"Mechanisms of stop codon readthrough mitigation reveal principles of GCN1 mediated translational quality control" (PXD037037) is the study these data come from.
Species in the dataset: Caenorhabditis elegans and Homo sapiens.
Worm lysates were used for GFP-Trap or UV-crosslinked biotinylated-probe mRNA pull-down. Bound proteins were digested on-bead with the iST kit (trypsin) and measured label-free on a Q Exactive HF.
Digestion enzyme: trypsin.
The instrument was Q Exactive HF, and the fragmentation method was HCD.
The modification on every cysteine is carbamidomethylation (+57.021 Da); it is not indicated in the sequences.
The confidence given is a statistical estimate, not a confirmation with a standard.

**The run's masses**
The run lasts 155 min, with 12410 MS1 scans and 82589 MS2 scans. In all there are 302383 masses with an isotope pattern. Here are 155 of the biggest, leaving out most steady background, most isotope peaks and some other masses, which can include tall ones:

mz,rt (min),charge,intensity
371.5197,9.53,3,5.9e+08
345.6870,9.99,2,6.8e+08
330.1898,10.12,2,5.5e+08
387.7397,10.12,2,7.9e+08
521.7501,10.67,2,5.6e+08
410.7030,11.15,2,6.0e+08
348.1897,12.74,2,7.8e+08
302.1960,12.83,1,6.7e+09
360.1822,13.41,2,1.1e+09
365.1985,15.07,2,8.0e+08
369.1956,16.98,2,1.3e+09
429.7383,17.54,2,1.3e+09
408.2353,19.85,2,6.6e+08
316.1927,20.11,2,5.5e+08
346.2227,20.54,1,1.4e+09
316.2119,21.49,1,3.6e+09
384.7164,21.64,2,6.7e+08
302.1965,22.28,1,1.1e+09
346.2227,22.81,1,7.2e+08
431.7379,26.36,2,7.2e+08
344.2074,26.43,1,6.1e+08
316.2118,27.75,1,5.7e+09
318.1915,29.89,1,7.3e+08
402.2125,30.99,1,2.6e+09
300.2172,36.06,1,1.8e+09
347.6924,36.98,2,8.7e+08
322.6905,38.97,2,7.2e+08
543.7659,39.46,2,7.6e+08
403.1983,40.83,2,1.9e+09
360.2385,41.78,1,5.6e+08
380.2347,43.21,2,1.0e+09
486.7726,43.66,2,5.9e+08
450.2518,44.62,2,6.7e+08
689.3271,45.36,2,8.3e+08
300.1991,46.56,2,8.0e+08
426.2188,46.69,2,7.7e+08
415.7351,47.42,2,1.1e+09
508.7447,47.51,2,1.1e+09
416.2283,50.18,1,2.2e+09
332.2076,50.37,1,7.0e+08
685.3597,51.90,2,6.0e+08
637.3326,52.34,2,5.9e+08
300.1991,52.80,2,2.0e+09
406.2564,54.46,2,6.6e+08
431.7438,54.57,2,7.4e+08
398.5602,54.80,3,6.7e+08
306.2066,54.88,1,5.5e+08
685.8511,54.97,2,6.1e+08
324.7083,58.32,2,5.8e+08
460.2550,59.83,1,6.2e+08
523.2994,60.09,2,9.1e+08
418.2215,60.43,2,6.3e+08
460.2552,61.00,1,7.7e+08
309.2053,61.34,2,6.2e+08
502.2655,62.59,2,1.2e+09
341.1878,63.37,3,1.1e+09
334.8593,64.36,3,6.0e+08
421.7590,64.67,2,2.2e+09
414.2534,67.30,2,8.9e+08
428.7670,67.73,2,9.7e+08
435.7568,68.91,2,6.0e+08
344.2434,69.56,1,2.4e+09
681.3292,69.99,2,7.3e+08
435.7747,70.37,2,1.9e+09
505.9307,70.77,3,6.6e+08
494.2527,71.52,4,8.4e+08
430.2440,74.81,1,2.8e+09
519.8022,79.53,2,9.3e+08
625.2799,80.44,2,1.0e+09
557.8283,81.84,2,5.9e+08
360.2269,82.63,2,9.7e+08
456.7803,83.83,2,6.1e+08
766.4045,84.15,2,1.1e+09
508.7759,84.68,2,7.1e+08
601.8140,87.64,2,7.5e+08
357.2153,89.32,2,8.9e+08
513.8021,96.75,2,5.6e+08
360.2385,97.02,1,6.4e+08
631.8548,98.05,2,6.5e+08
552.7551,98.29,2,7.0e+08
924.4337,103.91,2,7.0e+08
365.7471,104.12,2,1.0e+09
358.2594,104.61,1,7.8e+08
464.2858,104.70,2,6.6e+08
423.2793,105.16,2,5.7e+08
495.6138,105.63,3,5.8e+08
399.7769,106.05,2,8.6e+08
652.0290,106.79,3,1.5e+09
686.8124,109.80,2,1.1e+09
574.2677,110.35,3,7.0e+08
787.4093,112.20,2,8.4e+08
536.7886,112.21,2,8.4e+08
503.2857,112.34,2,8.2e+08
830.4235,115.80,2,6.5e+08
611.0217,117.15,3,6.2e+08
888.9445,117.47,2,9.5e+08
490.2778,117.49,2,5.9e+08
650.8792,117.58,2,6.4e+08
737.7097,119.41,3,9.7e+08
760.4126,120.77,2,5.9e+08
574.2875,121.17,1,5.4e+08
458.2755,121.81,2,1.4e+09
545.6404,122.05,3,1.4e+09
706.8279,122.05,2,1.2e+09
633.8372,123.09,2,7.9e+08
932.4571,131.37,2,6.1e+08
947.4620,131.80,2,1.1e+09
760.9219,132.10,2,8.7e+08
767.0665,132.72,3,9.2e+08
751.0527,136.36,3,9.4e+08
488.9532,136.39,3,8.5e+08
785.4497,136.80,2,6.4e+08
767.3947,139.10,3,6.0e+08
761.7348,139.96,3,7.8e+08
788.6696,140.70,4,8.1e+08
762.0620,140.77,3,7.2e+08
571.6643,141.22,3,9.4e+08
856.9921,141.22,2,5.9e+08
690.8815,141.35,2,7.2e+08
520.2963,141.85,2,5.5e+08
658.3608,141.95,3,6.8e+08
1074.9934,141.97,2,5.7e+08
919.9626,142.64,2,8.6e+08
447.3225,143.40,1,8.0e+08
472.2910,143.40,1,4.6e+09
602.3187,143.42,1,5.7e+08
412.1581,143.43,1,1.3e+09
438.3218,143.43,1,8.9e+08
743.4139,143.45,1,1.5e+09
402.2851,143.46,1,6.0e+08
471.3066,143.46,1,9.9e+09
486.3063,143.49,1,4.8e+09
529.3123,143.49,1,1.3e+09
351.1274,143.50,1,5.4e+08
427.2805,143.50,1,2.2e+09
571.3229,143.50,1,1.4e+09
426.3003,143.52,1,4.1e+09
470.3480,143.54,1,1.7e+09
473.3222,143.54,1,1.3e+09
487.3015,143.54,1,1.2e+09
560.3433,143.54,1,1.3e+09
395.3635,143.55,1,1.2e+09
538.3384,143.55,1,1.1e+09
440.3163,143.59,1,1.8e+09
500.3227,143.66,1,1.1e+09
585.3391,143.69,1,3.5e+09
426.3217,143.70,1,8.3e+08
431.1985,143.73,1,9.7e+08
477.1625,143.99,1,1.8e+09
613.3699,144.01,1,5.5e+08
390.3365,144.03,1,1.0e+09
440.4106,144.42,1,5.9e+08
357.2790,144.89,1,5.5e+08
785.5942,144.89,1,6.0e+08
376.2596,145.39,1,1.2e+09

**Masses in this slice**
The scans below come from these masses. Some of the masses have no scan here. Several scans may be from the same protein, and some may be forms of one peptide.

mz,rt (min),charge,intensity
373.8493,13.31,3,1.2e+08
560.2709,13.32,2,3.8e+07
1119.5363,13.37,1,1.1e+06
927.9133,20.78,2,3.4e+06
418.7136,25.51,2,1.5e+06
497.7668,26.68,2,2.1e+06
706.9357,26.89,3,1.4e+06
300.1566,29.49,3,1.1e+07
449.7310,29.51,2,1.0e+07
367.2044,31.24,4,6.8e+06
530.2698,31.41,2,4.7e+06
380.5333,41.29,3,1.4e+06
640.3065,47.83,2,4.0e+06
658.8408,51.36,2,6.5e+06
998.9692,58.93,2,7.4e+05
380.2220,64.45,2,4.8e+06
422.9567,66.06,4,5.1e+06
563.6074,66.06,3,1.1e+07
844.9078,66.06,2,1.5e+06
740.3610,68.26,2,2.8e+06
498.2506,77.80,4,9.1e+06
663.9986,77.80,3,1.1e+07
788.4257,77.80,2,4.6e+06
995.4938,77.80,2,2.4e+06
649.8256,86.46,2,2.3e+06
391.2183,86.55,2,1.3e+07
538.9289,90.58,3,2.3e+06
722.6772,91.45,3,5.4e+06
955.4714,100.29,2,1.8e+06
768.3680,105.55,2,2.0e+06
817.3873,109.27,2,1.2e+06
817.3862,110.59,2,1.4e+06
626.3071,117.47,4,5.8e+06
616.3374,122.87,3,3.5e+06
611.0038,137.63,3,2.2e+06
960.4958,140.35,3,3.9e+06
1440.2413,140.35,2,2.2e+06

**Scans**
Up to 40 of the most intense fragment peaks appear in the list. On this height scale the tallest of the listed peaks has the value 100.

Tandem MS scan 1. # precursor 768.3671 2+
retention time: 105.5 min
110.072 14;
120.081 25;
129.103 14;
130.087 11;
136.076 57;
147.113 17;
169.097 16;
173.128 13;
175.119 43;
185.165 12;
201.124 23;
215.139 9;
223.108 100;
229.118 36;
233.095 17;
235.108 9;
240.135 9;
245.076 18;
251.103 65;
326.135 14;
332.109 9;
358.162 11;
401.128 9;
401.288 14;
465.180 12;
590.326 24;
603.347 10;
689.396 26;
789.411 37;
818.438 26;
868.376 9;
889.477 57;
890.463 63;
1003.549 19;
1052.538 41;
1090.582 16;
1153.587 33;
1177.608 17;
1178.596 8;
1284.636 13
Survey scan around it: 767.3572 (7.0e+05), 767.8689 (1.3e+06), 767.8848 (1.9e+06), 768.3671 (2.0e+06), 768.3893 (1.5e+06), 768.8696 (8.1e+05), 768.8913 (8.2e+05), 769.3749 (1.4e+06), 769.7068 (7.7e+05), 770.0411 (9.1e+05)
What each peak is:
ion	m/z
y1 +R	175.12
y5	590.33
y6 +V	689.40
y7 +E	818.44
y8 +A	889.48
y9 +Y	1052.54
y10 +T	1153.59
y11 +M	1284.64
b2 +SY	251.10
b2-H2O	233.10
b4-H2O	465.18
a2	223.11
internal-EV-CO	201.12
internal-TL	215.14
internal-EV	229.12
internal-YA	235.11
Y immonium	136.08
Sequence: SYMTYAEVSNTLR via the M+1 peak
Est. probability: 99%
From: Transcription factor unc-37 (unc-37, O02482)

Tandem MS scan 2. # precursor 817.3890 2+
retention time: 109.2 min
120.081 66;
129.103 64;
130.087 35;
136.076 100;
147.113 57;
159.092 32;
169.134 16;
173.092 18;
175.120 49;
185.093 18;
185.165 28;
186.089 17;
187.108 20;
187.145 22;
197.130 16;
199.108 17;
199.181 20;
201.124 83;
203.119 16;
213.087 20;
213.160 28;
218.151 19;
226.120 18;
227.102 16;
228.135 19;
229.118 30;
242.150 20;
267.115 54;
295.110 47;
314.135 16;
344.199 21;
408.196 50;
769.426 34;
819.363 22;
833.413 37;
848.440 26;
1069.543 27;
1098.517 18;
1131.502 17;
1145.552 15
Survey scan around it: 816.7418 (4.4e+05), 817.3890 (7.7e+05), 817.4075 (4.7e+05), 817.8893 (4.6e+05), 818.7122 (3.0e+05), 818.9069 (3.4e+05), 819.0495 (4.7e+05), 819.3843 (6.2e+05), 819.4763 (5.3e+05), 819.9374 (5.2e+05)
What each peak is:
ion	m/z
y1 +K	147.11
y9	1098.52
b2 +M[Oxidation]F	295.11
b3 +I	408.20
y1-H2O	129.10
y1-NH3	130.09
b3-CH4SO	344.20
a2	267.12
F immonium	120.08
Sequence: M[Oxidation]FIQVM[Oxidation]TFEQAEK
Est. probability: 90%
From: Peroxisomal catalase 1 (ctl-2, Q27487) (or a close relative)

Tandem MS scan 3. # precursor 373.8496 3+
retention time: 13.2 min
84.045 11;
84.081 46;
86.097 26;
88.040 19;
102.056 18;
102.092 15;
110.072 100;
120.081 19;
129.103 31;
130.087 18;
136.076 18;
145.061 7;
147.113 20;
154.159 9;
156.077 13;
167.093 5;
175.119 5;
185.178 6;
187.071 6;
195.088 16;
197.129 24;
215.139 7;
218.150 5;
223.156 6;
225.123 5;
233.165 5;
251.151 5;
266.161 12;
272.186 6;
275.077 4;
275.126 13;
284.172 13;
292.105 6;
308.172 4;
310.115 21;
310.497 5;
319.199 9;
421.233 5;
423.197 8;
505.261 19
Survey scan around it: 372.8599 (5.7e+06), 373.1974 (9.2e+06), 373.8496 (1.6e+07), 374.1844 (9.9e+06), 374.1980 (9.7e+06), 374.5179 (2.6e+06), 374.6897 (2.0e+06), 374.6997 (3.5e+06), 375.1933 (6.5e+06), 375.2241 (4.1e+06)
What each peak is:
ion	m/z
y1 +K	147.11
y2 +H	284.17
y3 +H	421.23
b3 +DGH	310.12
b4 +L	423.20
y1-H2O	129.10
y1-NH3	130.09
y2-H2O	266.16
b3-H2O	292.11
a1	88.04
a2	145.06
internal-GH-CO	167.09
internal-GH	195.09
internal-HL-CO	223.16
internal-HL	251.15
internal-HH	275.13
internal-GHL	308.17
E-H2O immonium	84.05
K-NH3 immonium	84.08
L/I immonium	86.10
E immonium	102.06
H immonium	110.07
F immonium	120.08
Sequence: DGHLFEHHK
Est. probability: 99%
From: Fatty acid-binding protein homolog 1 (lbp-1, Q20223) (or a close relative)

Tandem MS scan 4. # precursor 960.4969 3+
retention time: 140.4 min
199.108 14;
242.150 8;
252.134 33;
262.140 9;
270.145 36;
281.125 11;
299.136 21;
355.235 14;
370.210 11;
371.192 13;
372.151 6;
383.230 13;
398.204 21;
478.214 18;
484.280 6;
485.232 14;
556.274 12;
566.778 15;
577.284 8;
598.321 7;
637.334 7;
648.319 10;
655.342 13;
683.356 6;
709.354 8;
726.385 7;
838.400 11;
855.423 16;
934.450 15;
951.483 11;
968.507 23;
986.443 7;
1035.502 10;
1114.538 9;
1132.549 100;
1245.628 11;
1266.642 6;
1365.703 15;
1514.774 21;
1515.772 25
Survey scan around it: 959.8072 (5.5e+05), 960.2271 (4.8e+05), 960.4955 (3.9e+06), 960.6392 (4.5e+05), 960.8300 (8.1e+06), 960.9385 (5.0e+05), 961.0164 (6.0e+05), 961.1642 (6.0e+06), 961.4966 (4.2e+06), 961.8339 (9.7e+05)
What each peak is:
ion	m/z
y2 +DK	262.14
y4 +SE	478.21
y5 +V	577.28
y6 +A	648.32
y9 +GTQ	934.45
y10 +T	1035.50
y11 +P	1132.55
y11++	566.78
y12 +L	1245.63
y15 +PTA	1514.77
b3 +AGI	242.15
b4 +E	371.19
b5 +L	484.28
b6 +N	598.32
b7 +Q	726.39
b8 +E	855.42
b9 +L	968.51
b12 +PSN	1266.64
b13 +V	1365.70
y11-H2O	1114.54
b8-NH3	838.40
b9-NH3	951.48
internal-PT	199.11
internal-PTA-H2O	252.13
internal-PTA	270.15
internal-PSN-H2O	281.13
internal-PSN	299.14
internal-NQE	372.15
internal-PTAL	383.23
internal-PSNV	398.20
internal-PTGTQA	556.27
y15 13C	1515.77
Sequence: AGIELNQELPSNVPTALPTGTQAVSEDK
Est. probability: 99%
From: Charged multivesicular body protein 1b (did-2, Q9TXI3)

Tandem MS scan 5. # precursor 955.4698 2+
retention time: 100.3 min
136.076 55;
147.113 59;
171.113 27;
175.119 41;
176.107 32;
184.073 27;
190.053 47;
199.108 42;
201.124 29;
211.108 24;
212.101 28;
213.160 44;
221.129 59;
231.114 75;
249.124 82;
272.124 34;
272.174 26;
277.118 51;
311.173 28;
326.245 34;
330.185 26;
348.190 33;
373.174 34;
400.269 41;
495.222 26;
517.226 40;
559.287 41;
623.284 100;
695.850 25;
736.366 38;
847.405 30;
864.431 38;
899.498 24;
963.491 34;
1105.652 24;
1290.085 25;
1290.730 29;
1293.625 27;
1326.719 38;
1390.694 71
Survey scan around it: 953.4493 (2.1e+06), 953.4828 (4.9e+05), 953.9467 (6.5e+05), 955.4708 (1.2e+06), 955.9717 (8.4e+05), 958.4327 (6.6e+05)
What each peak is:
ion	m/z
y1 +K	147.11
y4 +M[Oxidation]NS	495.22
y6 +GA	623.28
y7 +I	736.37
y8 +Q	864.43
y9 +V	963.49
y12 +TTQ	1293.63
y13 +P	1390.69
y13++	695.85
b2 +FT	249.12
b3 +V	348.19
y8-NH3	847.41
y9-CH4SO	899.50
b2-H2O	231.11
b3-H2O	330.19
a2	221.13
internal-IG	171.11
internal-PT	199.11
internal-TV	201.12
internal-VGD	272.12
internal-TVGD	373.17
Sequence: FTVGDPTTQVQIGAM[Oxidation]NSK
Est. probability: 99%
From: Aldehyde dehydrogenase domain-containing protein (alh-10, Q18822)

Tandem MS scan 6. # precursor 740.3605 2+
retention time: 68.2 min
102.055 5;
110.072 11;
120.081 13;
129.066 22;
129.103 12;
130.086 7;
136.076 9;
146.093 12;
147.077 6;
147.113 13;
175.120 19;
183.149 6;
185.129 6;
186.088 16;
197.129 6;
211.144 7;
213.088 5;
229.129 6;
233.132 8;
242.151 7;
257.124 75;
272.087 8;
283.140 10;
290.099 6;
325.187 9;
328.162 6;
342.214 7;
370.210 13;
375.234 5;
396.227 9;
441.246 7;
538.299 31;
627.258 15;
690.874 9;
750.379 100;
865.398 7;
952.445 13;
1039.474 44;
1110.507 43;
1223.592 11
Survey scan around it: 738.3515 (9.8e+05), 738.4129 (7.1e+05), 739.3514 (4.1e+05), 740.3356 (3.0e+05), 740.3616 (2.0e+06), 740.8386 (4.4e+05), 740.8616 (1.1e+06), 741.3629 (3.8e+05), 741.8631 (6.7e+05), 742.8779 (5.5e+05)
What each peak is:
ion	m/z
y1 +R	175.12
y3 +SI	375.23
y4 +Y	538.30
y6 +PD	750.38
y7 +D	865.40
y8 +S	952.45
y9 +S	1039.47
y10 +A	1110.51
y11 +L	1223.59
b2 +AG	129.07
b3 +Q	257.12
b4 +L	370.21
b5 +A	441.25
a3	229.13
a4	342.21
internal-LA	185.13
internal-GQ	186.09
internal-DP	213.09
internal-QL	242.15
internal-SSD-H2O	272.09
internal-SSD	290.10
Y immonium	136.08
Sequence: AGQLASSDPDYSIR
Est. probability: 99%
From: Peroxisomal catalase 1 (ctl-2, Q27487)

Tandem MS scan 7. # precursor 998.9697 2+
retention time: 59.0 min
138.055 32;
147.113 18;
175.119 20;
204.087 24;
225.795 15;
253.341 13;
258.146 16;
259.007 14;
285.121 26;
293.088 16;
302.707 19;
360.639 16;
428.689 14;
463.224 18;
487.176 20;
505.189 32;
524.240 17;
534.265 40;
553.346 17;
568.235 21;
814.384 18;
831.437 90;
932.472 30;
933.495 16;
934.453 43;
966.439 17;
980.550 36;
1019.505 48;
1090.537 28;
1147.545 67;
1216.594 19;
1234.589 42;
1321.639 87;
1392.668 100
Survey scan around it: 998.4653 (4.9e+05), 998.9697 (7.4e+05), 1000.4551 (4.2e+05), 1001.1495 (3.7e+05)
What each peak is:
ion	m/z
y1 +R	175.12
y4 +SNS	463.22
y5 +A	534.27
y8 +PSI	831.44
y9 +T	932.47
y10 +S	1019.51
y11 +A	1090.54
y13 +SG	1234.59
y14 +S	1321.64
y15 +A	1392.67
b5	505.19
y13-H2O	1216.59
b5-H2O	487.18
internal-SVA	258.15
Sequence: DSTNSVASSGASTPSIASNSR via the M+1 peak
Est. probability: 99%
From: Transcription factor unc-37 (unc-37, O02482)

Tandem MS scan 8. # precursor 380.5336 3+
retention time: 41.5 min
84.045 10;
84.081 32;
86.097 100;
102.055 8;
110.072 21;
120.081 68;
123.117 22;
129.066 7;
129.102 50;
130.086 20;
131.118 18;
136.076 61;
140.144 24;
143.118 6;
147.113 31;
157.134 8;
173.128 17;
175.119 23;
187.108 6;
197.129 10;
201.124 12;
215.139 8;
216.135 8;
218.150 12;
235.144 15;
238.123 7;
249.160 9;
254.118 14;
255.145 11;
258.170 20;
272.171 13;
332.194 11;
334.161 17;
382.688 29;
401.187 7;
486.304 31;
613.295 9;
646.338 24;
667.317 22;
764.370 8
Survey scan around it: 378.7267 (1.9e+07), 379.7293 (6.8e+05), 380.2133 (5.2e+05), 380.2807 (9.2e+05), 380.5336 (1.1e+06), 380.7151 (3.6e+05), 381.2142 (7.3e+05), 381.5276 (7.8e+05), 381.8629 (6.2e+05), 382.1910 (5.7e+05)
What each peak is:
ion	m/z
y1 +R	175.12
y5	667.32
y5++	334.16
y6 +P	764.37
y6++	382.69
a2	235.14
E-H2O immonium	84.05
L/I immonium	86.10
E immonium	102.06
H immonium	110.07
Y immonium	136.08
Sequence: VYLPPEHER
Est. probability: 90%
From: Acetyl-coenzyme A transporter 1 (CELE_T26C5.3, Q22816)

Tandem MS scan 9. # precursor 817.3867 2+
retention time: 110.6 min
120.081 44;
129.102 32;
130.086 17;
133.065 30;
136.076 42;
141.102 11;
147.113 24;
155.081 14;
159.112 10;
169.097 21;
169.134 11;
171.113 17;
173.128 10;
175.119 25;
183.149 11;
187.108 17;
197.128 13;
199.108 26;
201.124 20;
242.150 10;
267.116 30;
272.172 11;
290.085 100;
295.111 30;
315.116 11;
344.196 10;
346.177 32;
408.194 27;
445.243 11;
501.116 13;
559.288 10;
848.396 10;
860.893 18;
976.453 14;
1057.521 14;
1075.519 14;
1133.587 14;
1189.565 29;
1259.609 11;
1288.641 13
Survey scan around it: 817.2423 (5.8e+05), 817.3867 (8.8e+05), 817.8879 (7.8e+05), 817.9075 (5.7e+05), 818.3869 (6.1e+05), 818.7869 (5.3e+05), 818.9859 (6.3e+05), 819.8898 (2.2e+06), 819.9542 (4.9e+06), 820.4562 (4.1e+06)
Same precursor as scan 2. Shared peaks include scan 2's b2, b3 and y1.
What each peak is:
ion	m/z
y1 +K	147.11
b2 +M[Oxidation]F	295.11
b3 +I	408.19
y1-H2O	129.10
y1-NH3	130.09
b3-CH4SO	344.20
a2	267.12
F immonium	120.08
Sequence: M[Oxidation]FIQVM[Oxidation]TFEQAEK
Est. probability: 90%
From: Peroxisomal catalase 1 (ctl-2, Q27487) (or a close relative)

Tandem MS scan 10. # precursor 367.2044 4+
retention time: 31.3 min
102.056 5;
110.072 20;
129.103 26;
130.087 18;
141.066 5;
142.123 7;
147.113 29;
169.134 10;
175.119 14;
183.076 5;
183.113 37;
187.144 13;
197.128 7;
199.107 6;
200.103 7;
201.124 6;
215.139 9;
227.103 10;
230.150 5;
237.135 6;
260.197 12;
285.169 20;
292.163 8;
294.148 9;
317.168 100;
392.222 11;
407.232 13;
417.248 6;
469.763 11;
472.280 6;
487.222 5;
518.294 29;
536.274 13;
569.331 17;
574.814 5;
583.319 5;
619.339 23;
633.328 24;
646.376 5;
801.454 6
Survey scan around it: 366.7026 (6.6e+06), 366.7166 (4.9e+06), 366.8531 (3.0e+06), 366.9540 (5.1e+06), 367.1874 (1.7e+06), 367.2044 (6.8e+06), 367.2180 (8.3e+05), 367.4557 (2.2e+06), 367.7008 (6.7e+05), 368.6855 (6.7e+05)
What each peak is:
ion	m/z
y1 +K	147.11
y7	801.45
y8++ +H	469.76
y10++ +QV	583.32
y1-H2O	129.10
y1-NH3	130.09
y7-H2O++	392.22
y10-NH3++	574.81
a1	102.06
a2	201.12
H immonium	110.07
Sequence: EVAQVHAENAIRK via the M+1 peak
Est. probability: 60%
From: Charged multivesicular body protein 1b (did-2, Q9TXI3), if the peptide is right

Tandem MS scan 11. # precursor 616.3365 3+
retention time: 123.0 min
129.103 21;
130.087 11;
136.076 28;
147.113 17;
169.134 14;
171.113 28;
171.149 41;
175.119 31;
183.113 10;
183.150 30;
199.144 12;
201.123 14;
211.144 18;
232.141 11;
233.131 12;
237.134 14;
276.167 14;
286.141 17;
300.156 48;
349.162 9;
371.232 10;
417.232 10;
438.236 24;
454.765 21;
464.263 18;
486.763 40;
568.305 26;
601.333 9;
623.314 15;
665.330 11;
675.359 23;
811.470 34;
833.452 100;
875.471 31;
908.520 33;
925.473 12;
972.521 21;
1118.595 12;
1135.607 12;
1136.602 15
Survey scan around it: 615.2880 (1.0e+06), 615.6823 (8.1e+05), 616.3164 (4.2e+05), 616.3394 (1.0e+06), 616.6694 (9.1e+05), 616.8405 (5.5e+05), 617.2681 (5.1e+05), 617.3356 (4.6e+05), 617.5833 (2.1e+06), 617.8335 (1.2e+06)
What each peak is:
ion	m/z
y1 +R	175.12
y2 +T	276.17
y5 +LM[Oxidation]E	665.33
b3 +NPH	349.16
b6 +VLN	675.36
b8 +IS	875.47
b8++	438.24
b9 +P	972.52
b9++	486.76
y5-CH4SO	601.33
y7-CH4SO	811.47
y8-CH4SO	908.52
internal-HVLN	464.26
Sequence: NPHVLNISPPLLM[Oxidation]ETR
Est. probability: 90%
From: Hydroxysteroid dehydrogenase-like protein 2 (dhs-6, Q09979)

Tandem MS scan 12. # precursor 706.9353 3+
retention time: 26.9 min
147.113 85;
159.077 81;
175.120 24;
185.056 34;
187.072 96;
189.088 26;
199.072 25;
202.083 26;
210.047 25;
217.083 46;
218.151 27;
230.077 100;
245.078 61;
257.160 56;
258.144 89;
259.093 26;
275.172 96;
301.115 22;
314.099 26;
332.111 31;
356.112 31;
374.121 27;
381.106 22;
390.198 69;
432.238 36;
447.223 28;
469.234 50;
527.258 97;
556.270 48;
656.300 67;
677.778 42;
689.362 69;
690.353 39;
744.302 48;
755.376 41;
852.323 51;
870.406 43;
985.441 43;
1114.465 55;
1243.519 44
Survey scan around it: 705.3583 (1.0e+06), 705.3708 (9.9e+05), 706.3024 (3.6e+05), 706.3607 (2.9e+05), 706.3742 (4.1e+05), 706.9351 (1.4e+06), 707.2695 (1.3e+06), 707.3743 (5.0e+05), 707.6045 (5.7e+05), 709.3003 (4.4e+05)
What each peak is:
ion	m/z
y1 +K	147.11
y2 +Q	275.17
y3 +D	390.20
y4 +H	527.26
y5 +E	656.30
y6 +V	755.38
y7 +D	870.41
y9 +ED	1114.47
y10 +E	1243.52
y12++ +DE	744.30
y14++ +SE	852.32
b2 +AD	187.07
b3 +N	301.12
y2-H2O	257.16
y2-NH3	258.14
y11-H2O++	677.78
a2	159.08
internal-SE-CO	189.09
internal-SE-H2O	199.07
internal-DN-CO	202.08
internal-SE	217.08
internal-DN	230.08
internal-ED	245.08
internal-EE	259.09
internal-DSE-H2O	314.10
internal-DSE	332.11
internal-EDE-H2O	356.11
internal-EDE	374.12
Sequence: ADNDSEDEEEDDVEHDQK
Est. probability: 99%
From: Chitin-binding domain protein cbd-1 (cbd-1, O45599)

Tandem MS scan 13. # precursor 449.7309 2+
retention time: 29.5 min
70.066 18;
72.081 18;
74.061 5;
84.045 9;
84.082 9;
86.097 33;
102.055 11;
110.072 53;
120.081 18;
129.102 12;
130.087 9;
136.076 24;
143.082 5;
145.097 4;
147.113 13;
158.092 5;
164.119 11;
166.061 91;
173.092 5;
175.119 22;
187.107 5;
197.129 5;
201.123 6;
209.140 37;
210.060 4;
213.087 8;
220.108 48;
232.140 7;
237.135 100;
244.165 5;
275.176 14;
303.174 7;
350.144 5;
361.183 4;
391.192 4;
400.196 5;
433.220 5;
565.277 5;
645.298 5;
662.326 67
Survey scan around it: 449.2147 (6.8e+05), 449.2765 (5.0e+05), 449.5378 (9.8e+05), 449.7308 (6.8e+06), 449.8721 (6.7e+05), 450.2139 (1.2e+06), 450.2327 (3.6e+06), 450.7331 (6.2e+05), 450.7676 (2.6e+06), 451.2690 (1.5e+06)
What each peak is:
ion	m/z
y1 +R	175.12
y5	565.28
y6 +P	662.33
y7++ +H	400.20
b2 +VH	237.14
y1-NH3	158.09
y4-NH3	433.22
y6-NH3	645.30
y7-H2O++	391.19
a2	209.14
internal-PD	213.09
internal-HPD	350.14
P immonium	70.07
V immonium	72.08
H immonium	110.07
F immonium	120.08
Sequence: VHPDFGAR
Est. probability: 99%
From: Peroxisomal catalase 1 (ctl-2, Q27487)

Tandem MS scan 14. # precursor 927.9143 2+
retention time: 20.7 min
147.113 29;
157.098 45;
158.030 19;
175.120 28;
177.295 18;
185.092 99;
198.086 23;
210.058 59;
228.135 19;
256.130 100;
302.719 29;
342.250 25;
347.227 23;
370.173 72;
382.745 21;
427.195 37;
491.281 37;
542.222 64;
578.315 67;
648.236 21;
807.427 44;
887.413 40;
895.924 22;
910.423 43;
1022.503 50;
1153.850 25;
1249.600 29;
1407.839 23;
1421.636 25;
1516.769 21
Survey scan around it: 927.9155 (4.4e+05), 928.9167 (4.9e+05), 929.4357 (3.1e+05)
What each peak is: -
Sequence: no confident match

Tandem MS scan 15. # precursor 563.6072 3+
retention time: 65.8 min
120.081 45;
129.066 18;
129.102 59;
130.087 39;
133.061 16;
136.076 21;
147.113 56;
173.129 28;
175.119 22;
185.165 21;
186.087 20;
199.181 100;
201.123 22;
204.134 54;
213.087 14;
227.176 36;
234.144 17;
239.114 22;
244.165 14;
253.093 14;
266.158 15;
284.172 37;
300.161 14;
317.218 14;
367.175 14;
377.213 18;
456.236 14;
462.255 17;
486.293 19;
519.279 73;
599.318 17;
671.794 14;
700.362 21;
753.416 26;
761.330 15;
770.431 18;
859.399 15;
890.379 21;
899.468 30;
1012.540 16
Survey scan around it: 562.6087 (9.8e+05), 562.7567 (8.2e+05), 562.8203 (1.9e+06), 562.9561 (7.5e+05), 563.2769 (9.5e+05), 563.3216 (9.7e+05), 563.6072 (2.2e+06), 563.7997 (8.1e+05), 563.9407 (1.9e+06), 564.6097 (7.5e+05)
What each peak is:
ion	m/z
y1 +K	147.11
y2 +S	234.14
y4 +DI	462.26
y5 +H	599.32
y5++	300.16
y6 +T	700.36
b2 +GA	129.07
b3 +G	186.09
b8	761.33
b9 +E	890.38
b13++	671.79
y1-H2O	129.10
y1-NH3	130.09
b4-H2O	239.11
F immonium	120.08
Y immonium	136.08
Sequence: GAGAHGYFEVTHDISK
Est. probability: 99%
From: Peroxisomal catalase 1 (ctl-2, Q27487)

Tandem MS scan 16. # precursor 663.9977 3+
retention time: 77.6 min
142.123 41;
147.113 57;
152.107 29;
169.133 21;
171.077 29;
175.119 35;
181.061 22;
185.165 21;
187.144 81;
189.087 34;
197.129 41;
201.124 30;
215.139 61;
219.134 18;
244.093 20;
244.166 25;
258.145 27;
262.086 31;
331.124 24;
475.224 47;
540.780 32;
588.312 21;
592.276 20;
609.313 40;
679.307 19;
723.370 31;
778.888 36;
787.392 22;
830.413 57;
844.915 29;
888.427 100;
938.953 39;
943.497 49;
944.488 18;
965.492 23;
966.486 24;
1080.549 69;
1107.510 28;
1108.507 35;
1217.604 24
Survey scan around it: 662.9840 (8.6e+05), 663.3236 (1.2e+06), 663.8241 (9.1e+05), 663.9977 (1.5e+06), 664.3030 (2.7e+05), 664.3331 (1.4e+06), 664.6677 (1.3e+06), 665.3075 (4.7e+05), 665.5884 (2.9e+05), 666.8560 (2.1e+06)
What each peak is:
ion	m/z
y4	475.22
y5 +I	588.31
y7 +NQ	830.41
y8 +L	943.50
y9 +H	1080.55
y9++	540.78
y10 +H	1217.60
y10++	609.31
y12++ +VE	723.37
y13++ +Q	787.39
y14++ +D	844.92
y15++ +S	888.43
y16++ +T	938.95
b2 +LT	215.14
y13-NH3++	778.89
b2-H2O	197.13
a2	187.14
internal-TS-H2O	171.08
internal-TS	189.09
internal-DQ	244.09
internal-SDQ	331.12
Sequence: LTSDQVEHHLNQIANRD
Est. probability: 99%
From: Proteasome subunit alpha type-6 (pas-1, O17586)

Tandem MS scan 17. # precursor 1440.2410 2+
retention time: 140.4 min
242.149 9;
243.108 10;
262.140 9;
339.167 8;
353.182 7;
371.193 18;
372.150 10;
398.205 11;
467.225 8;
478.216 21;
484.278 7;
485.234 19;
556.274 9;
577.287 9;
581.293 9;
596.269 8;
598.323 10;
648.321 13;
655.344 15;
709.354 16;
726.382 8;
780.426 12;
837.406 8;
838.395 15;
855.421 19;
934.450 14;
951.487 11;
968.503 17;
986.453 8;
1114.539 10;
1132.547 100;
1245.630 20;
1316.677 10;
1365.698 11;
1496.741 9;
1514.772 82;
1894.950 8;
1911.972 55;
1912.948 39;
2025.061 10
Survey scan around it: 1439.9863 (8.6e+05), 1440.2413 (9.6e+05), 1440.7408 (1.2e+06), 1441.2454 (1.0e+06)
Same neutral mass as scan 4, at another charge and at about the same time. Recurring here: scan 4's y2, y4, y5, y6, y9, y11, y12 and y15.
What each peak is:
ion	m/z
y2 +DK	262.14
y4 +SE	478.22
y5 +V	577.29
y6 +A	648.32
y9 +GTQ	934.45
y11 +PT	1132.55
y12 +L	1245.63
y13 +A	1316.68
y14++ +T	709.35
y15 +P	1514.77
y19	1911.97
y20 +L	2025.06
b3 +AGI	242.15
b4 +E	371.19
b5 +L	484.28
b6 +N	598.32
b7 +Q	726.38
b8 +E	855.42
b9 +L	968.50
b13	1365.70
y11-H2O	1114.54
y15-H2O	1496.74
y19-NH3	1894.95
b4-H2O	353.18
b6-NH3	581.29
b8-H2O	837.41
b8-NH3	838.40
b9-NH3	951.49
internal-NQ	243.11
internal-NQE	372.15
internal-PSNV	398.21
internal-ELNQ	485.23
internal-PTGTQA	556.27
Sequence: AGIELNQELPSNVPTALPTGTQAVSEDK
Est. probability: 99%
From: Charged multivesicular body protein 1b (did-2, Q9TXI3)

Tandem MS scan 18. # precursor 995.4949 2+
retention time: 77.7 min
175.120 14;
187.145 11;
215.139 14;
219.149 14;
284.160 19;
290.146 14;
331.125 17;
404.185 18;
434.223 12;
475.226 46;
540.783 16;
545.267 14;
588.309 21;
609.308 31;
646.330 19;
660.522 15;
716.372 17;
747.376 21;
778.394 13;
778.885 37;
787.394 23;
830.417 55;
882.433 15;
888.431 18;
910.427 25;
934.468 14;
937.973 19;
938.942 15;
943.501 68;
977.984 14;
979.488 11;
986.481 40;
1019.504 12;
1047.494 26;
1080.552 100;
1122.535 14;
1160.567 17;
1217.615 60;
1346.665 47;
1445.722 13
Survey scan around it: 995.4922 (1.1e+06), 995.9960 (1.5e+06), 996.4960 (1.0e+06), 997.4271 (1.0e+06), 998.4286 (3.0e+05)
The same neutral mass as scan 16, at another charge and at about the same time. Recurring here: that scan's y8, y9, y9++, y10, y10++, y13++, y15++ and y16++.
What each peak is:
ion	m/z
y2 +RD	290.15
y3 +N	404.19
y4 +A	475.23
y5 +I	588.31
y6 +Q	716.37
y7 +N	830.42
y8 +L	943.50
y9 +H	1080.55
y9++	540.78
y10 +H	1217.62
y10++	609.31
y11 +E	1346.67
y12 +V	1445.72
y13++ +Q	787.39
y15++ +SD	888.43
y16++ +T	938.94
b2 +LT	215.14
b5 +SDQ	545.27
b8 +VEH	910.43
b9 +H	1047.49
b10 +L	1160.57
y13-H2O++	778.39
y13-NH3++	778.89
b3-H2O	284.16
a2	187.15
a8	882.43
precursor-H2O++	986.48
internal-SDQ	331.13
Sequence: LTSDQVEHHLNQIANRD
Est. probability: 99%
From: Proteasome subunit alpha type-6 (pas-1, O17586)

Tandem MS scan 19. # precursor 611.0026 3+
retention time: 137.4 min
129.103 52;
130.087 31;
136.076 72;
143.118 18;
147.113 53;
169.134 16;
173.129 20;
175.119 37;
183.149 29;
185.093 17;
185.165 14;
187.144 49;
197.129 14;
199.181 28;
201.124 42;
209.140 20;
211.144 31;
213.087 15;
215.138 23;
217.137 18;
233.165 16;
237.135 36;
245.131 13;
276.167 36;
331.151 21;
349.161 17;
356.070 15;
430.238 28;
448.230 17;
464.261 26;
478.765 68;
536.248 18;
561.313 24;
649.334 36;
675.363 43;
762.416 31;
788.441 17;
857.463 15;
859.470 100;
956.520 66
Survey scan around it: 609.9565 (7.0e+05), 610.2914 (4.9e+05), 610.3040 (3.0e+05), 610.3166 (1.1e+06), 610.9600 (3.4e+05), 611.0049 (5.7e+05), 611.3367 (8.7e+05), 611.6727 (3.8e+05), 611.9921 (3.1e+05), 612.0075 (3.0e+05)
Against scan 11, the neutral mass is about 16.00 Da lighter. Shared peaks include scan 11's b3, b6, y1 and y2. Moved by the same mass: that scan's y5 to 649.33.
What each peak is:
ion	m/z
y1 +R	175.12
y2 +T	276.17
y4 +ME	536.25
y5 +L	649.33
y6 +L	762.42
y7 +P	859.47
y7++	430.24
y8 +P	956.52
y8++	478.77
b3 +NPH	349.16
b4 +V	448.23
b5 +L	561.31
b6 +N	675.36
b7 +I	788.44
b3-H2O	331.15
b8-H2O	857.46
internal-IS-CO	173.13
internal-PL-CO	183.15
internal-SP	185.09
internal-IS	201.12
internal-HV-CO	209.14
internal-PL	211.14
internal-LM-CO	217.14
internal-HV	237.14
internal-LM	245.13
internal-HVLN	464.26
Sequence: NPHVLNISPPLLMETR
Est. probability: 99%
From: Hydroxysteroid dehydrogenase-like protein 2 (dhs-6, Q09979)

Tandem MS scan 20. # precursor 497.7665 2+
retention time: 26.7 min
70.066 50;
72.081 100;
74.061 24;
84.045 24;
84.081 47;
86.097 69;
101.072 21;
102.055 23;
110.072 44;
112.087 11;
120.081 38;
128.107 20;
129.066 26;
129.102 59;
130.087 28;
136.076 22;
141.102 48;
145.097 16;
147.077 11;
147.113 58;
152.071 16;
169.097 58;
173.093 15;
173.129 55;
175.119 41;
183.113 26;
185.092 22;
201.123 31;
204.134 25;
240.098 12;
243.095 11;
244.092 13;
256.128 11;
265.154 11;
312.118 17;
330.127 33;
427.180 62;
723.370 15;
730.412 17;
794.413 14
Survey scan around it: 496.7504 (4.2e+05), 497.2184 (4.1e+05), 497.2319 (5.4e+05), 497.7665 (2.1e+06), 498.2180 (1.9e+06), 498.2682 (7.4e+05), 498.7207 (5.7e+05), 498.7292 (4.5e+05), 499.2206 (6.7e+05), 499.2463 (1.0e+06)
What each peak is:
ion	m/z
y1 +K	147.11
y7	723.37
y8 +A	794.41
b2 +VT	201.12
y1-H2O	129.10
y1-NH3	130.09
y8-CH4SO	730.41
b2-H2O	183.11
a2	173.13
V immonium	72.08
T immonium	74.06
K-NH3 immonium	84.08
Sequence: VTASM[Oxidation]SGVVK
Est. probability: 90%
From: Charged multivesicular body protein 1b (did-2, Q9TXI3)

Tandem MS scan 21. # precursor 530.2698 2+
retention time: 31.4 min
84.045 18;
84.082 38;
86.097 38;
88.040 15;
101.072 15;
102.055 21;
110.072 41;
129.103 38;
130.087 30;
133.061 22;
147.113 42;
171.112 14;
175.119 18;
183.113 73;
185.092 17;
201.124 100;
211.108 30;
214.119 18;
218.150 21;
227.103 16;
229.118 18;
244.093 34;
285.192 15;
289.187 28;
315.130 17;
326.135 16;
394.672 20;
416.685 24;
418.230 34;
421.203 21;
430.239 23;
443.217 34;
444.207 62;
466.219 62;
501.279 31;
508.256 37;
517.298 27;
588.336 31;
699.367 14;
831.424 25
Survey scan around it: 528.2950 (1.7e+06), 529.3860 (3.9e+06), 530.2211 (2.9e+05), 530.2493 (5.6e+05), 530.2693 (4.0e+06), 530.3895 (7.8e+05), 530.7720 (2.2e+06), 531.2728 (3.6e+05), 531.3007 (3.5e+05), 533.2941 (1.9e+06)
What each peak is:
ion	m/z
y1 +K	147.11
y2 +A	218.15
y3 +A	289.19
y4 +E	418.23
y5 +V	517.30
y6 +A	588.34
y8 +DQ	831.42
b2 +EV	229.12
y1-H2O	129.10
y1-NH3	130.09
y7-NH3	699.37
b2-H2O	211.11
b3-H2O	326.14
a1	102.06
a2	201.12
internal-DQA	315.13
E-H2O immonium	84.05
K-NH3 immonium	84.08
D immonium	88.04
Q immonium	101.07
Sequence: EVDQAVEAAK
Est. probability: 99%
From: Aldehyde dehydrogenase domain-containing protein (alh-10, Q18822)

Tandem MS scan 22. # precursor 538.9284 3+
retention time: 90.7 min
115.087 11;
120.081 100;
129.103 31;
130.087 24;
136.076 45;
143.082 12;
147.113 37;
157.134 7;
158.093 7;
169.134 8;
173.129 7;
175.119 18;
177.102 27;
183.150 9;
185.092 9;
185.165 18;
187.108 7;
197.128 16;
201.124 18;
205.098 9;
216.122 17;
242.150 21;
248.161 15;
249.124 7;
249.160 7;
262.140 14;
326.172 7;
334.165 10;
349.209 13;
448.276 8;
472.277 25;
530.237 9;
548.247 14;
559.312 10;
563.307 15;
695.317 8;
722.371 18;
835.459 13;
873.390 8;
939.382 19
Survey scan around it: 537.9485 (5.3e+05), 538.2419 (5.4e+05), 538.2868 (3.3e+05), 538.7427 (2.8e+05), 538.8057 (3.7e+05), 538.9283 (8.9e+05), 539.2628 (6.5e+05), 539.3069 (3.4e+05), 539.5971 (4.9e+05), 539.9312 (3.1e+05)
What each peak is:
ion	m/z
y1 +K	147.11
y2 +T	248.16
y3 +T	349.21
y4 +V	448.28
y5 +D	563.31
b4	548.25
b5 +F	695.32
b7 +ED	939.38
y1-H2O	129.10
y1-NH3	130.09
b4-H2O	530.24
a2	249.12
F immonium	120.08
Sequence: FERDFEDLDVTTK
Est. probability: 99%
From: Charged multivesicular body protein 1b (did-2, Q9TXI3)

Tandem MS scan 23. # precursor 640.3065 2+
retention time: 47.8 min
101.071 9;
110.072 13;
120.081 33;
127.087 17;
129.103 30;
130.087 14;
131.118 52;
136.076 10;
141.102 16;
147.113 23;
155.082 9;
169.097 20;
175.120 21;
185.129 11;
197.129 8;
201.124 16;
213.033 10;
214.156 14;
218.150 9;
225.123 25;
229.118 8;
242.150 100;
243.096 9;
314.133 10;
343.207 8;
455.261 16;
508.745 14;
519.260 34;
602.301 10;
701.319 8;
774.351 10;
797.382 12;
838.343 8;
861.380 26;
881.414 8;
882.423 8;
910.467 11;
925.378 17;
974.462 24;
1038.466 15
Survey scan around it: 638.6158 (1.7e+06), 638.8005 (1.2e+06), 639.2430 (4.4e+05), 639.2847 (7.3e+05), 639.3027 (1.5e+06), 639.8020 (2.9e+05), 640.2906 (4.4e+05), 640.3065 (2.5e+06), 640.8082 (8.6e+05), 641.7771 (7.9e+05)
What each peak is:
ion	m/z
y1 +K	147.11
y5	519.26
y8 +GDM[Oxidation]	838.34
y9 +S	925.38
y10 +I	1038.47
b2 +LQ	242.15
y1-H2O	129.10
y1-NH3	130.09
y5-CH4SO	455.26
y6-CH4SO	602.30
y8-CH4SO	774.35
y9-CH4SO	861.38
y10-CH4SO	974.46
b2-NH3	225.12
a2	214.16
Q immonium	101.07
Sequence: LQISGDM[Oxidation]PGAM[Oxidation]K
Est. probability: 90%
From: Hydroxysteroid dehydrogenase-like protein 2 (dhs-6, Q09979)

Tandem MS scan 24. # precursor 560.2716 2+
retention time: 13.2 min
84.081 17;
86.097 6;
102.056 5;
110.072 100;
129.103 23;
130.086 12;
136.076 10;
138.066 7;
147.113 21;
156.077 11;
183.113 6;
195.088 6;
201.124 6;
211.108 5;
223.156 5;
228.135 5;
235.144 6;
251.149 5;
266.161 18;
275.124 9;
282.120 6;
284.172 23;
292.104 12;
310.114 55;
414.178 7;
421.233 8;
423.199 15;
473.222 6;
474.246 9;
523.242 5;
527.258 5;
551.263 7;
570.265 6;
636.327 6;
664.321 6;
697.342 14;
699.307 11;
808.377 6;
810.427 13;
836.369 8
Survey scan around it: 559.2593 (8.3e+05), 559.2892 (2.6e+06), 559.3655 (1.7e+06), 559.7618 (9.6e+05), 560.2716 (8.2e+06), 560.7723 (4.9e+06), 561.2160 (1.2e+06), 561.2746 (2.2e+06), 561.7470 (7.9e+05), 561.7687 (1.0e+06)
The same neutral mass as scan 3, in a different charge state and at about the same time. Shared peaks include scan 3's b3, b4, y1, y2 and y3.
What each peak is:
ion	m/z
y1 +K	147.11
y2 +H	284.17
y3 +H	421.23
y5 +FE	697.34
y6 +L	810.43
y7++ +H	474.25
b3 +DGH	310.11
b4 +L	423.20
b5 +F	570.27
b6 +E	699.31
b7 +H	836.37
y1-H2O	129.10
y1-NH3	130.09
y2-H2O	266.16
b3-H2O	292.10
a3	282.12
a7	808.38
precursor-H2O++	551.26
internal-GH	195.09
internal-HL-CO	223.16
internal-HL	251.15
internal-HH	275.12
internal-FEH	414.18
internal-HLFE	527.26
K-NH3 immonium	84.08
L/I immonium	86.10
E immonium	102.06
H immonium	110.07
Sequence: DGHLFEHHK
Est. probability: 99%
From: Fatty acid-binding protein homolog 1 (lbp-1, Q20223) (or a close relative)

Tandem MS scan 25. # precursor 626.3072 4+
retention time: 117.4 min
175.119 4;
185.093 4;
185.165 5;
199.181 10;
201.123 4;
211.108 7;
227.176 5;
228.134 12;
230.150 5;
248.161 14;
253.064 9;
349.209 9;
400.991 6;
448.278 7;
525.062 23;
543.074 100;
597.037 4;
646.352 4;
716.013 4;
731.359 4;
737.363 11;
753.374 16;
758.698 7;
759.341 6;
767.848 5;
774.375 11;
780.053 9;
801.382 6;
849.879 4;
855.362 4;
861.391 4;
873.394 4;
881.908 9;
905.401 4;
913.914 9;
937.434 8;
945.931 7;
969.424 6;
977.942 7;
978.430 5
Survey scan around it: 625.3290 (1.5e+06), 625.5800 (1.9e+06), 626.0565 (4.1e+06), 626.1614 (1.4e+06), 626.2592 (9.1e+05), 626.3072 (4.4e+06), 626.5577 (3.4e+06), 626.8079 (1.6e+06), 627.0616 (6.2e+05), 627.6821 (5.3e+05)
What each peak is:
ion	m/z
y2 +TK	248.16
y3 +T	349.21
y4 +V	448.28
y17+++	716.01
y18+++ +Q	758.70
y19+++ +Q	801.38
b2 +VQ	228.13
y2-H2O	230.15
b2-NH3	211.11
Sequence: VQQLM[Oxidation]DRFERDFEDLDVTTK via the M+1 peak
Est. probability: 90%
From: Charged multivesicular body protein 1b (did-2, Q9TXI3)

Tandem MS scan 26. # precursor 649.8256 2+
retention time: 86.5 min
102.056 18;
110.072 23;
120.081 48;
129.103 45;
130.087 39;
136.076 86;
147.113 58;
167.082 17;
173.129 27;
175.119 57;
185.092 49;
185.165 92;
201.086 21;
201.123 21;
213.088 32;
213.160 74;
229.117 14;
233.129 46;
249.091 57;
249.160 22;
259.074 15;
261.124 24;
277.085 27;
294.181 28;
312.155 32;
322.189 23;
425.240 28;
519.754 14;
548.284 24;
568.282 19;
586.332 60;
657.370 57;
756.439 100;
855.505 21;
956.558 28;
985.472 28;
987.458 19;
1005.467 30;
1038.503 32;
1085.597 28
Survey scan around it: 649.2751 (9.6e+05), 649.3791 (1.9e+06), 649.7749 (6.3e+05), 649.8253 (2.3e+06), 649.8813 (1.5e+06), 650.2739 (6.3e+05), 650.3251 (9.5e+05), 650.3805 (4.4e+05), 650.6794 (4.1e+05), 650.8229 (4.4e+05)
What each peak is:
ion	m/z
y1 +K	147.11
y2 +F	294.18
y7	985.47
b2 +[Acetyl]-AS	201.09
b8	1005.47
y1-H2O	129.10
y1-NH3	130.09
b8-H2O	987.46
E immonium	102.06
F immonium	120.08
Y immonium	136.08
Sequence: [Acetyl]-ASLNYREEFK
Est. probability: 90%
From: Aldehyde dehydrogenase domain-containing protein (alh-10, Q18822)
Likely interfering peptide: LVETVVAPVSGAR (2+, m/z 649.38): y1 175.12, b2 213.16, y6 586.33, y7 657.37, y8 756.44, y9 855.51, y10 956.56, y11 1085.60

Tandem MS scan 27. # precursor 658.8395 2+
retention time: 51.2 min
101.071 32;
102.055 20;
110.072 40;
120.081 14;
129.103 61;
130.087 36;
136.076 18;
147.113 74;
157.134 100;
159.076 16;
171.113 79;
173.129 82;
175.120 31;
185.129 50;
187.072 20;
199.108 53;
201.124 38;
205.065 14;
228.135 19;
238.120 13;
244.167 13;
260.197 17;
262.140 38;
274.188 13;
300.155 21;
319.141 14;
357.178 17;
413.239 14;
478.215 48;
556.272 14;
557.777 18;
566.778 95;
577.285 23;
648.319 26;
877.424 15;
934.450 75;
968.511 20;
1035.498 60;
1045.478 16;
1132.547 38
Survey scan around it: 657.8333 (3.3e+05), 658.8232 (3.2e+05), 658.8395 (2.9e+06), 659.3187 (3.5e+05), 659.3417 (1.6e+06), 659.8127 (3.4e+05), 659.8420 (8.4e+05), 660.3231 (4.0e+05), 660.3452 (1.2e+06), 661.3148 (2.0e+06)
Relative to scan 17, the neutral mass is about 1562.80 Da lighter. The peaks in common include that scan's y2, y4, y5, y6, y9 and y11.
What each peak is:
ion	m/z
y1 +K	147.11
y2 +D	262.14
y4 +SE	478.22
y5 +V	577.29
y6 +A	648.32
y8 +TQ	877.42
y9 +G	934.45
y10 +T	1035.50
y11 +P	1132.55
y11++	566.78
b2 +AL	185.13
y1-H2O	129.10
y1-NH3	130.09
y11-H2O++	557.78
a2	157.13
internal-TG	159.08
internal-AV	171.11
internal-PT	199.11
internal-PTGT	357.18
internal-PTGTQA	556.27
Q immonium	101.07
E immonium	102.06
Sequence: ALPTGTQAVSEDK
Est. probability: 99%
From: Charged multivesicular body protein 1b (did-2, Q9TXI3)

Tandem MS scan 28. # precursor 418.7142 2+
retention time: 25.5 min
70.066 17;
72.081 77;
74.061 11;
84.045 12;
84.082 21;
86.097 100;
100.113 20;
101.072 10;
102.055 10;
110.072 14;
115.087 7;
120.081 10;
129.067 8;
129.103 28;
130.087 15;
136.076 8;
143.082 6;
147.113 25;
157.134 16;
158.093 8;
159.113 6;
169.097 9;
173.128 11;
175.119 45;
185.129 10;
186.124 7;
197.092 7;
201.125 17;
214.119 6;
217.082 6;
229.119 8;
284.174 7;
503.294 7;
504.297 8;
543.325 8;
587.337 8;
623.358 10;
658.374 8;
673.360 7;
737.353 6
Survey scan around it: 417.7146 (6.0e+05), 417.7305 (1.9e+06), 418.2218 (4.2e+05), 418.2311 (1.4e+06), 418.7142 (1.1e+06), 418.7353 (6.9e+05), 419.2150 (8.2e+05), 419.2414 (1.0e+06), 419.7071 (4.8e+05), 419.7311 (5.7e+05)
What each peak is:
ion	m/z
y1 +K	147.11
y7	737.35
y1-H2O	129.10
y1-NH3	130.09
y2-H2O	186.12
b2-H2O	169.10
a2	159.11
V immonium	72.08
E-H2O immonium	84.05
K-NH3 immonium	84.08
L/I immonium	86.10
E immonium	102.06
Sequence: VSLEM[Oxidation]GGK
Est. probability: 85%
From: Aldehyde dehydrogenase domain-containing protein (alh-10, Q18822)

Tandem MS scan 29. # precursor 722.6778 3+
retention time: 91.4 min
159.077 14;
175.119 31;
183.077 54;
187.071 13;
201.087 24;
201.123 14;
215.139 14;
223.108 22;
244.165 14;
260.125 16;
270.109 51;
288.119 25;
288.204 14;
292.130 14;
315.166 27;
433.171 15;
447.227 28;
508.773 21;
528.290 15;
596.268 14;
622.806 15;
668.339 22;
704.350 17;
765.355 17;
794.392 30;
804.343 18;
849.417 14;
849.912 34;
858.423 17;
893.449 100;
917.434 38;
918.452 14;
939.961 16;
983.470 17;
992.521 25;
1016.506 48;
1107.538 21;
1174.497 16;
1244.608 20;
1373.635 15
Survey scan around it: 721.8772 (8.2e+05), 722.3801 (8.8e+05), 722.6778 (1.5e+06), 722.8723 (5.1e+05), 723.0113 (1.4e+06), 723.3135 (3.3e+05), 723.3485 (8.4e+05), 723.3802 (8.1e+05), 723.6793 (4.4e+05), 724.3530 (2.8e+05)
What each peak is:
ion	m/z
y5	668.34
y7 +PQ	893.45
y7++	447.23
y8 +V	992.52
y9 +D	1107.54
y10 +H	1244.61
y10++	622.81
y11 +E	1373.64
y13++ +TI	794.39
y14++ +Q	858.42
y15++ +Y	939.96
y16++ +S	983.47
b2 +[Acetyl]-SA	201.09
b3 +S	288.12
b10	1174.50
y14-H2O++	849.42
y14-NH3++	849.91
b2-H2O	183.08
b3-H2O	270.11
b4-H2O	433.17
a3	260.13
internal-AS	159.08
internal-TI	215.14
internal-YQ	292.13
Sequence: [Acetyl]-SASYQTIEHDVPQSYRDK
Est. probability: 99%
From: Alkyldihydroxyacetonephosphate synthase (ads-1, O45218)

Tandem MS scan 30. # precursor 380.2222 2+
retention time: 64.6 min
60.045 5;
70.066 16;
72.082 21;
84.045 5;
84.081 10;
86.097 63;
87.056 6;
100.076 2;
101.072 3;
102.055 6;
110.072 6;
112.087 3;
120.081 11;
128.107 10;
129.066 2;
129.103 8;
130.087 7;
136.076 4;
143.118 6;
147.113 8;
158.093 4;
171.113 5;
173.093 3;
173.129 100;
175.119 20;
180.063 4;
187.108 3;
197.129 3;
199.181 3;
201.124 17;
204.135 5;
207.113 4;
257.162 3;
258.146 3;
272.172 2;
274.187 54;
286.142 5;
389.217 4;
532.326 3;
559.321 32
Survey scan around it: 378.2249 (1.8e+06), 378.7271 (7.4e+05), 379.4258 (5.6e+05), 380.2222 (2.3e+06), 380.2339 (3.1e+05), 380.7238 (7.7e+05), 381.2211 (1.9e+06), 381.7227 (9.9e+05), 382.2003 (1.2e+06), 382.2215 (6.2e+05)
What each peak is:
ion	m/z
y1 +R	175.12
y2 +V	274.19
y3 +D	389.22
y5 +GI	559.32
b2 +SL	201.12
b3 +G	258.15
y1-NH3	158.09
y2-NH3	257.16
a1	60.05
a2	173.13
internal-LG-CO	143.12
internal-LG	171.11
internal-GID	286.14
V immonium	72.08
L/I immonium	86.10
R-NH3 immonium	112.09
Sequence: SLGIDVR
Est. probability: 50%
Next best: SLGLDVR 25%
From: Proteasome subunit alpha type-6 (pas-1, O17586) (or a close relative), if the peptide is right

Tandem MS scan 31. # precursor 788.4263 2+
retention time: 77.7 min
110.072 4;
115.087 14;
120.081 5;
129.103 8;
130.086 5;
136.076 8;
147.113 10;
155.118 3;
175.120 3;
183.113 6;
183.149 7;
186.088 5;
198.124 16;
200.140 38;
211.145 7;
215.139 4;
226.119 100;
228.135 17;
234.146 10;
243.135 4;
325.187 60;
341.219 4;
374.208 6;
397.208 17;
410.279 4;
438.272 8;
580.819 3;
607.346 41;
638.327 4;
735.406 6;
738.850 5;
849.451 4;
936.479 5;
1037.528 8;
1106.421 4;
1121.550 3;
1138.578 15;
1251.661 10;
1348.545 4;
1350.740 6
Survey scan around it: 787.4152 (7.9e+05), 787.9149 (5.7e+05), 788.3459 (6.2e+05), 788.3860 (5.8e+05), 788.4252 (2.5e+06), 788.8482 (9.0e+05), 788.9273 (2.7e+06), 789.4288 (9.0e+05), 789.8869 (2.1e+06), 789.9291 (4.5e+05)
What each peak is:
ion	m/z
y1 +K	147.11
y2 +S	234.15
y3 +Y	397.21
y5 +PI	607.35
y7 +GA	735.41
y8 +N	849.45
y9 +S	936.48
y10 +T	1037.53
y11 +T	1138.58
y12 +I	1251.66
y13 +V	1350.74
b2 +PQ	226.12
b3 +V	325.19
b4 +I	438.27
y1-H2O	129.10
y1-NH3	130.09
y11-NH3	1121.55
a2	198.12
a4	410.28
internal-PI-CO	183.15
internal-QV-CO	200.14
internal-PI	211.15
internal-IT	215.14
internal-QV	228.14
internal-QVI	341.22
internal-PIY	374.21
Y immonium	136.08
Sequence: PQVITTSNGAPIYSK
Est. probability: 99%
From: Peroxisomal catalase 1 (ctl-2, Q27487) (or a close relative)

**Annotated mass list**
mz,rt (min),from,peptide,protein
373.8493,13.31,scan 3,DGHLFEHHK,lbp-1 (or a close relative)
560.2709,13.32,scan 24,DGHLFEHHK,lbp-1 (or a close relative)
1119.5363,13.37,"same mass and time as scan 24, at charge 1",DGHLFEHHK,lbp-1 (or a close relative)
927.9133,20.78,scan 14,no label,-
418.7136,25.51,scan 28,VSLEM[Oxidation]GGK,alh-10
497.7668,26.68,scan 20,VTASM[Oxidation]SGVVK,did-2
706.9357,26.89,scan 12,ADNDSEDEEEDDVEHDQK,cbd-1
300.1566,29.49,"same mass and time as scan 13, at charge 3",VHPDFGAR,ctl-2
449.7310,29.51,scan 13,VHPDFGAR,ctl-2
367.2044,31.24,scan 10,EVAQVHAENAIRK via the M+1 peak (uncertain),"did-2, if the peptide is right"
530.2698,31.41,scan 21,EVDQAVEAAK,alh-10
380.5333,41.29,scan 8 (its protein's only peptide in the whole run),VYLPPEHER,Acetyl-coenzyme A transporter 1 (Q22816) (rests on one peptide)
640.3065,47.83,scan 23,LQISGDM[Oxidation]PGAM[Oxidation]K,dhs-6
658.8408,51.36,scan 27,ALPTGTQAVSEDK,did-2
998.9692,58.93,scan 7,DSTNSVASSGASTPSIASNSR via the M+1 peak,unc-37
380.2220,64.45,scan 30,SLGIDVR (only a guess),"pas-1 (or a close relative), if the peptide is right"
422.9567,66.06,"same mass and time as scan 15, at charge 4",GAGAHGYFEVTHDISK,ctl-2
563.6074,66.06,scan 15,GAGAHGYFEVTHDISK,ctl-2
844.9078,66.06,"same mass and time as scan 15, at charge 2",GAGAHGYFEVTHDISK,ctl-2
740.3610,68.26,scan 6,AGQLASSDPDYSIR,ctl-2
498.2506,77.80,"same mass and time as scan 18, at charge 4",LTSDQVEHHLNQIANRD,pas-1
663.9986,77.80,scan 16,LTSDQVEHHLNQIANRD,pas-1
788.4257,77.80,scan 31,PQVITTSNGAPIYSK,ctl-2 (or a close relative)
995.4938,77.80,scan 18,LTSDQVEHHLNQIANRD,pas-1
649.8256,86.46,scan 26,[Acetyl]-ASLNYREEFK,alh-10
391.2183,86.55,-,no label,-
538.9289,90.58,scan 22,FERDFEDLDVTTK,did-2
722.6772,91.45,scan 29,[Acetyl]-SASYQTIEHDVPQSYRDK,ads-1
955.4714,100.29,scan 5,FTVGDPTTQVQIGAM[Oxidation]NSK,alh-10
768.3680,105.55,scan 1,SYMTYAEVSNTLR via the M+1 peak,unc-37
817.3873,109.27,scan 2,M[Oxidation]FIQVM[Oxidation]TFEQAEK,ctl-2 (or a close relative)
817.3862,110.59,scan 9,M[Oxidation]FIQVM[Oxidation]TFEQAEK,ctl-2 (or a close relative)
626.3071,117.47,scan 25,VQQLM[Oxidation]DRFERDFEDLDVTTK via the M+1 peak,did-2
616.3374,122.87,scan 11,NPHVLNISPPLLM[Oxidation]ETR,dhs-6
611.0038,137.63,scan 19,NPHVLNISPPLLMETR,dhs-6
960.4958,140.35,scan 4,AGIELNQELPSNVPTALPTGTQAVSEDK,did-2
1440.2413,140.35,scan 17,AGIELNQELPSNVPTALPTGTQAVSEDK,did-2

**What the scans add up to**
- Scans 1 and 7: 2 peptides of Transcription factor unc-37 (unc-37, O02482). These scans cover residues 43-55 and 202-222 of its 612 residues.
- Scans 2, 6, 9, 13, 15 and 31: 5 peptides of Peroxisomal catalase 1 (ctl-2, Q27487). These scans cover residues 20-34, 74-89, 246-259, 275-287 and 480-487 of its 500 residues. 2 of the peptides could also come from a close relative.
- Scans 4, 17, 20, 22, 25 and 27: 5 peptides of Charged multivesicular body protein 1b (did-2, Q9TXI3). These scans cover residues 94-103, 117-136 and 166-193 of its 205 residues. Scan 10 may belong here too.
- Scans 5, 21, 26 and 28: 4 peptides of Aldehyde dehydrogenase domain-containing protein (alh-10, Q18822). These scans cover residues 2-11, 64-73, 270-277 and 333-350 of its 506 residues.
- Scans 11, 19 and 23: 2 peptides of Hydroxysteroid dehydrogenase-like protein 2 (dhs-6, Q09979). These scans cover residues 144-159 and 394-405 of its 418 residues.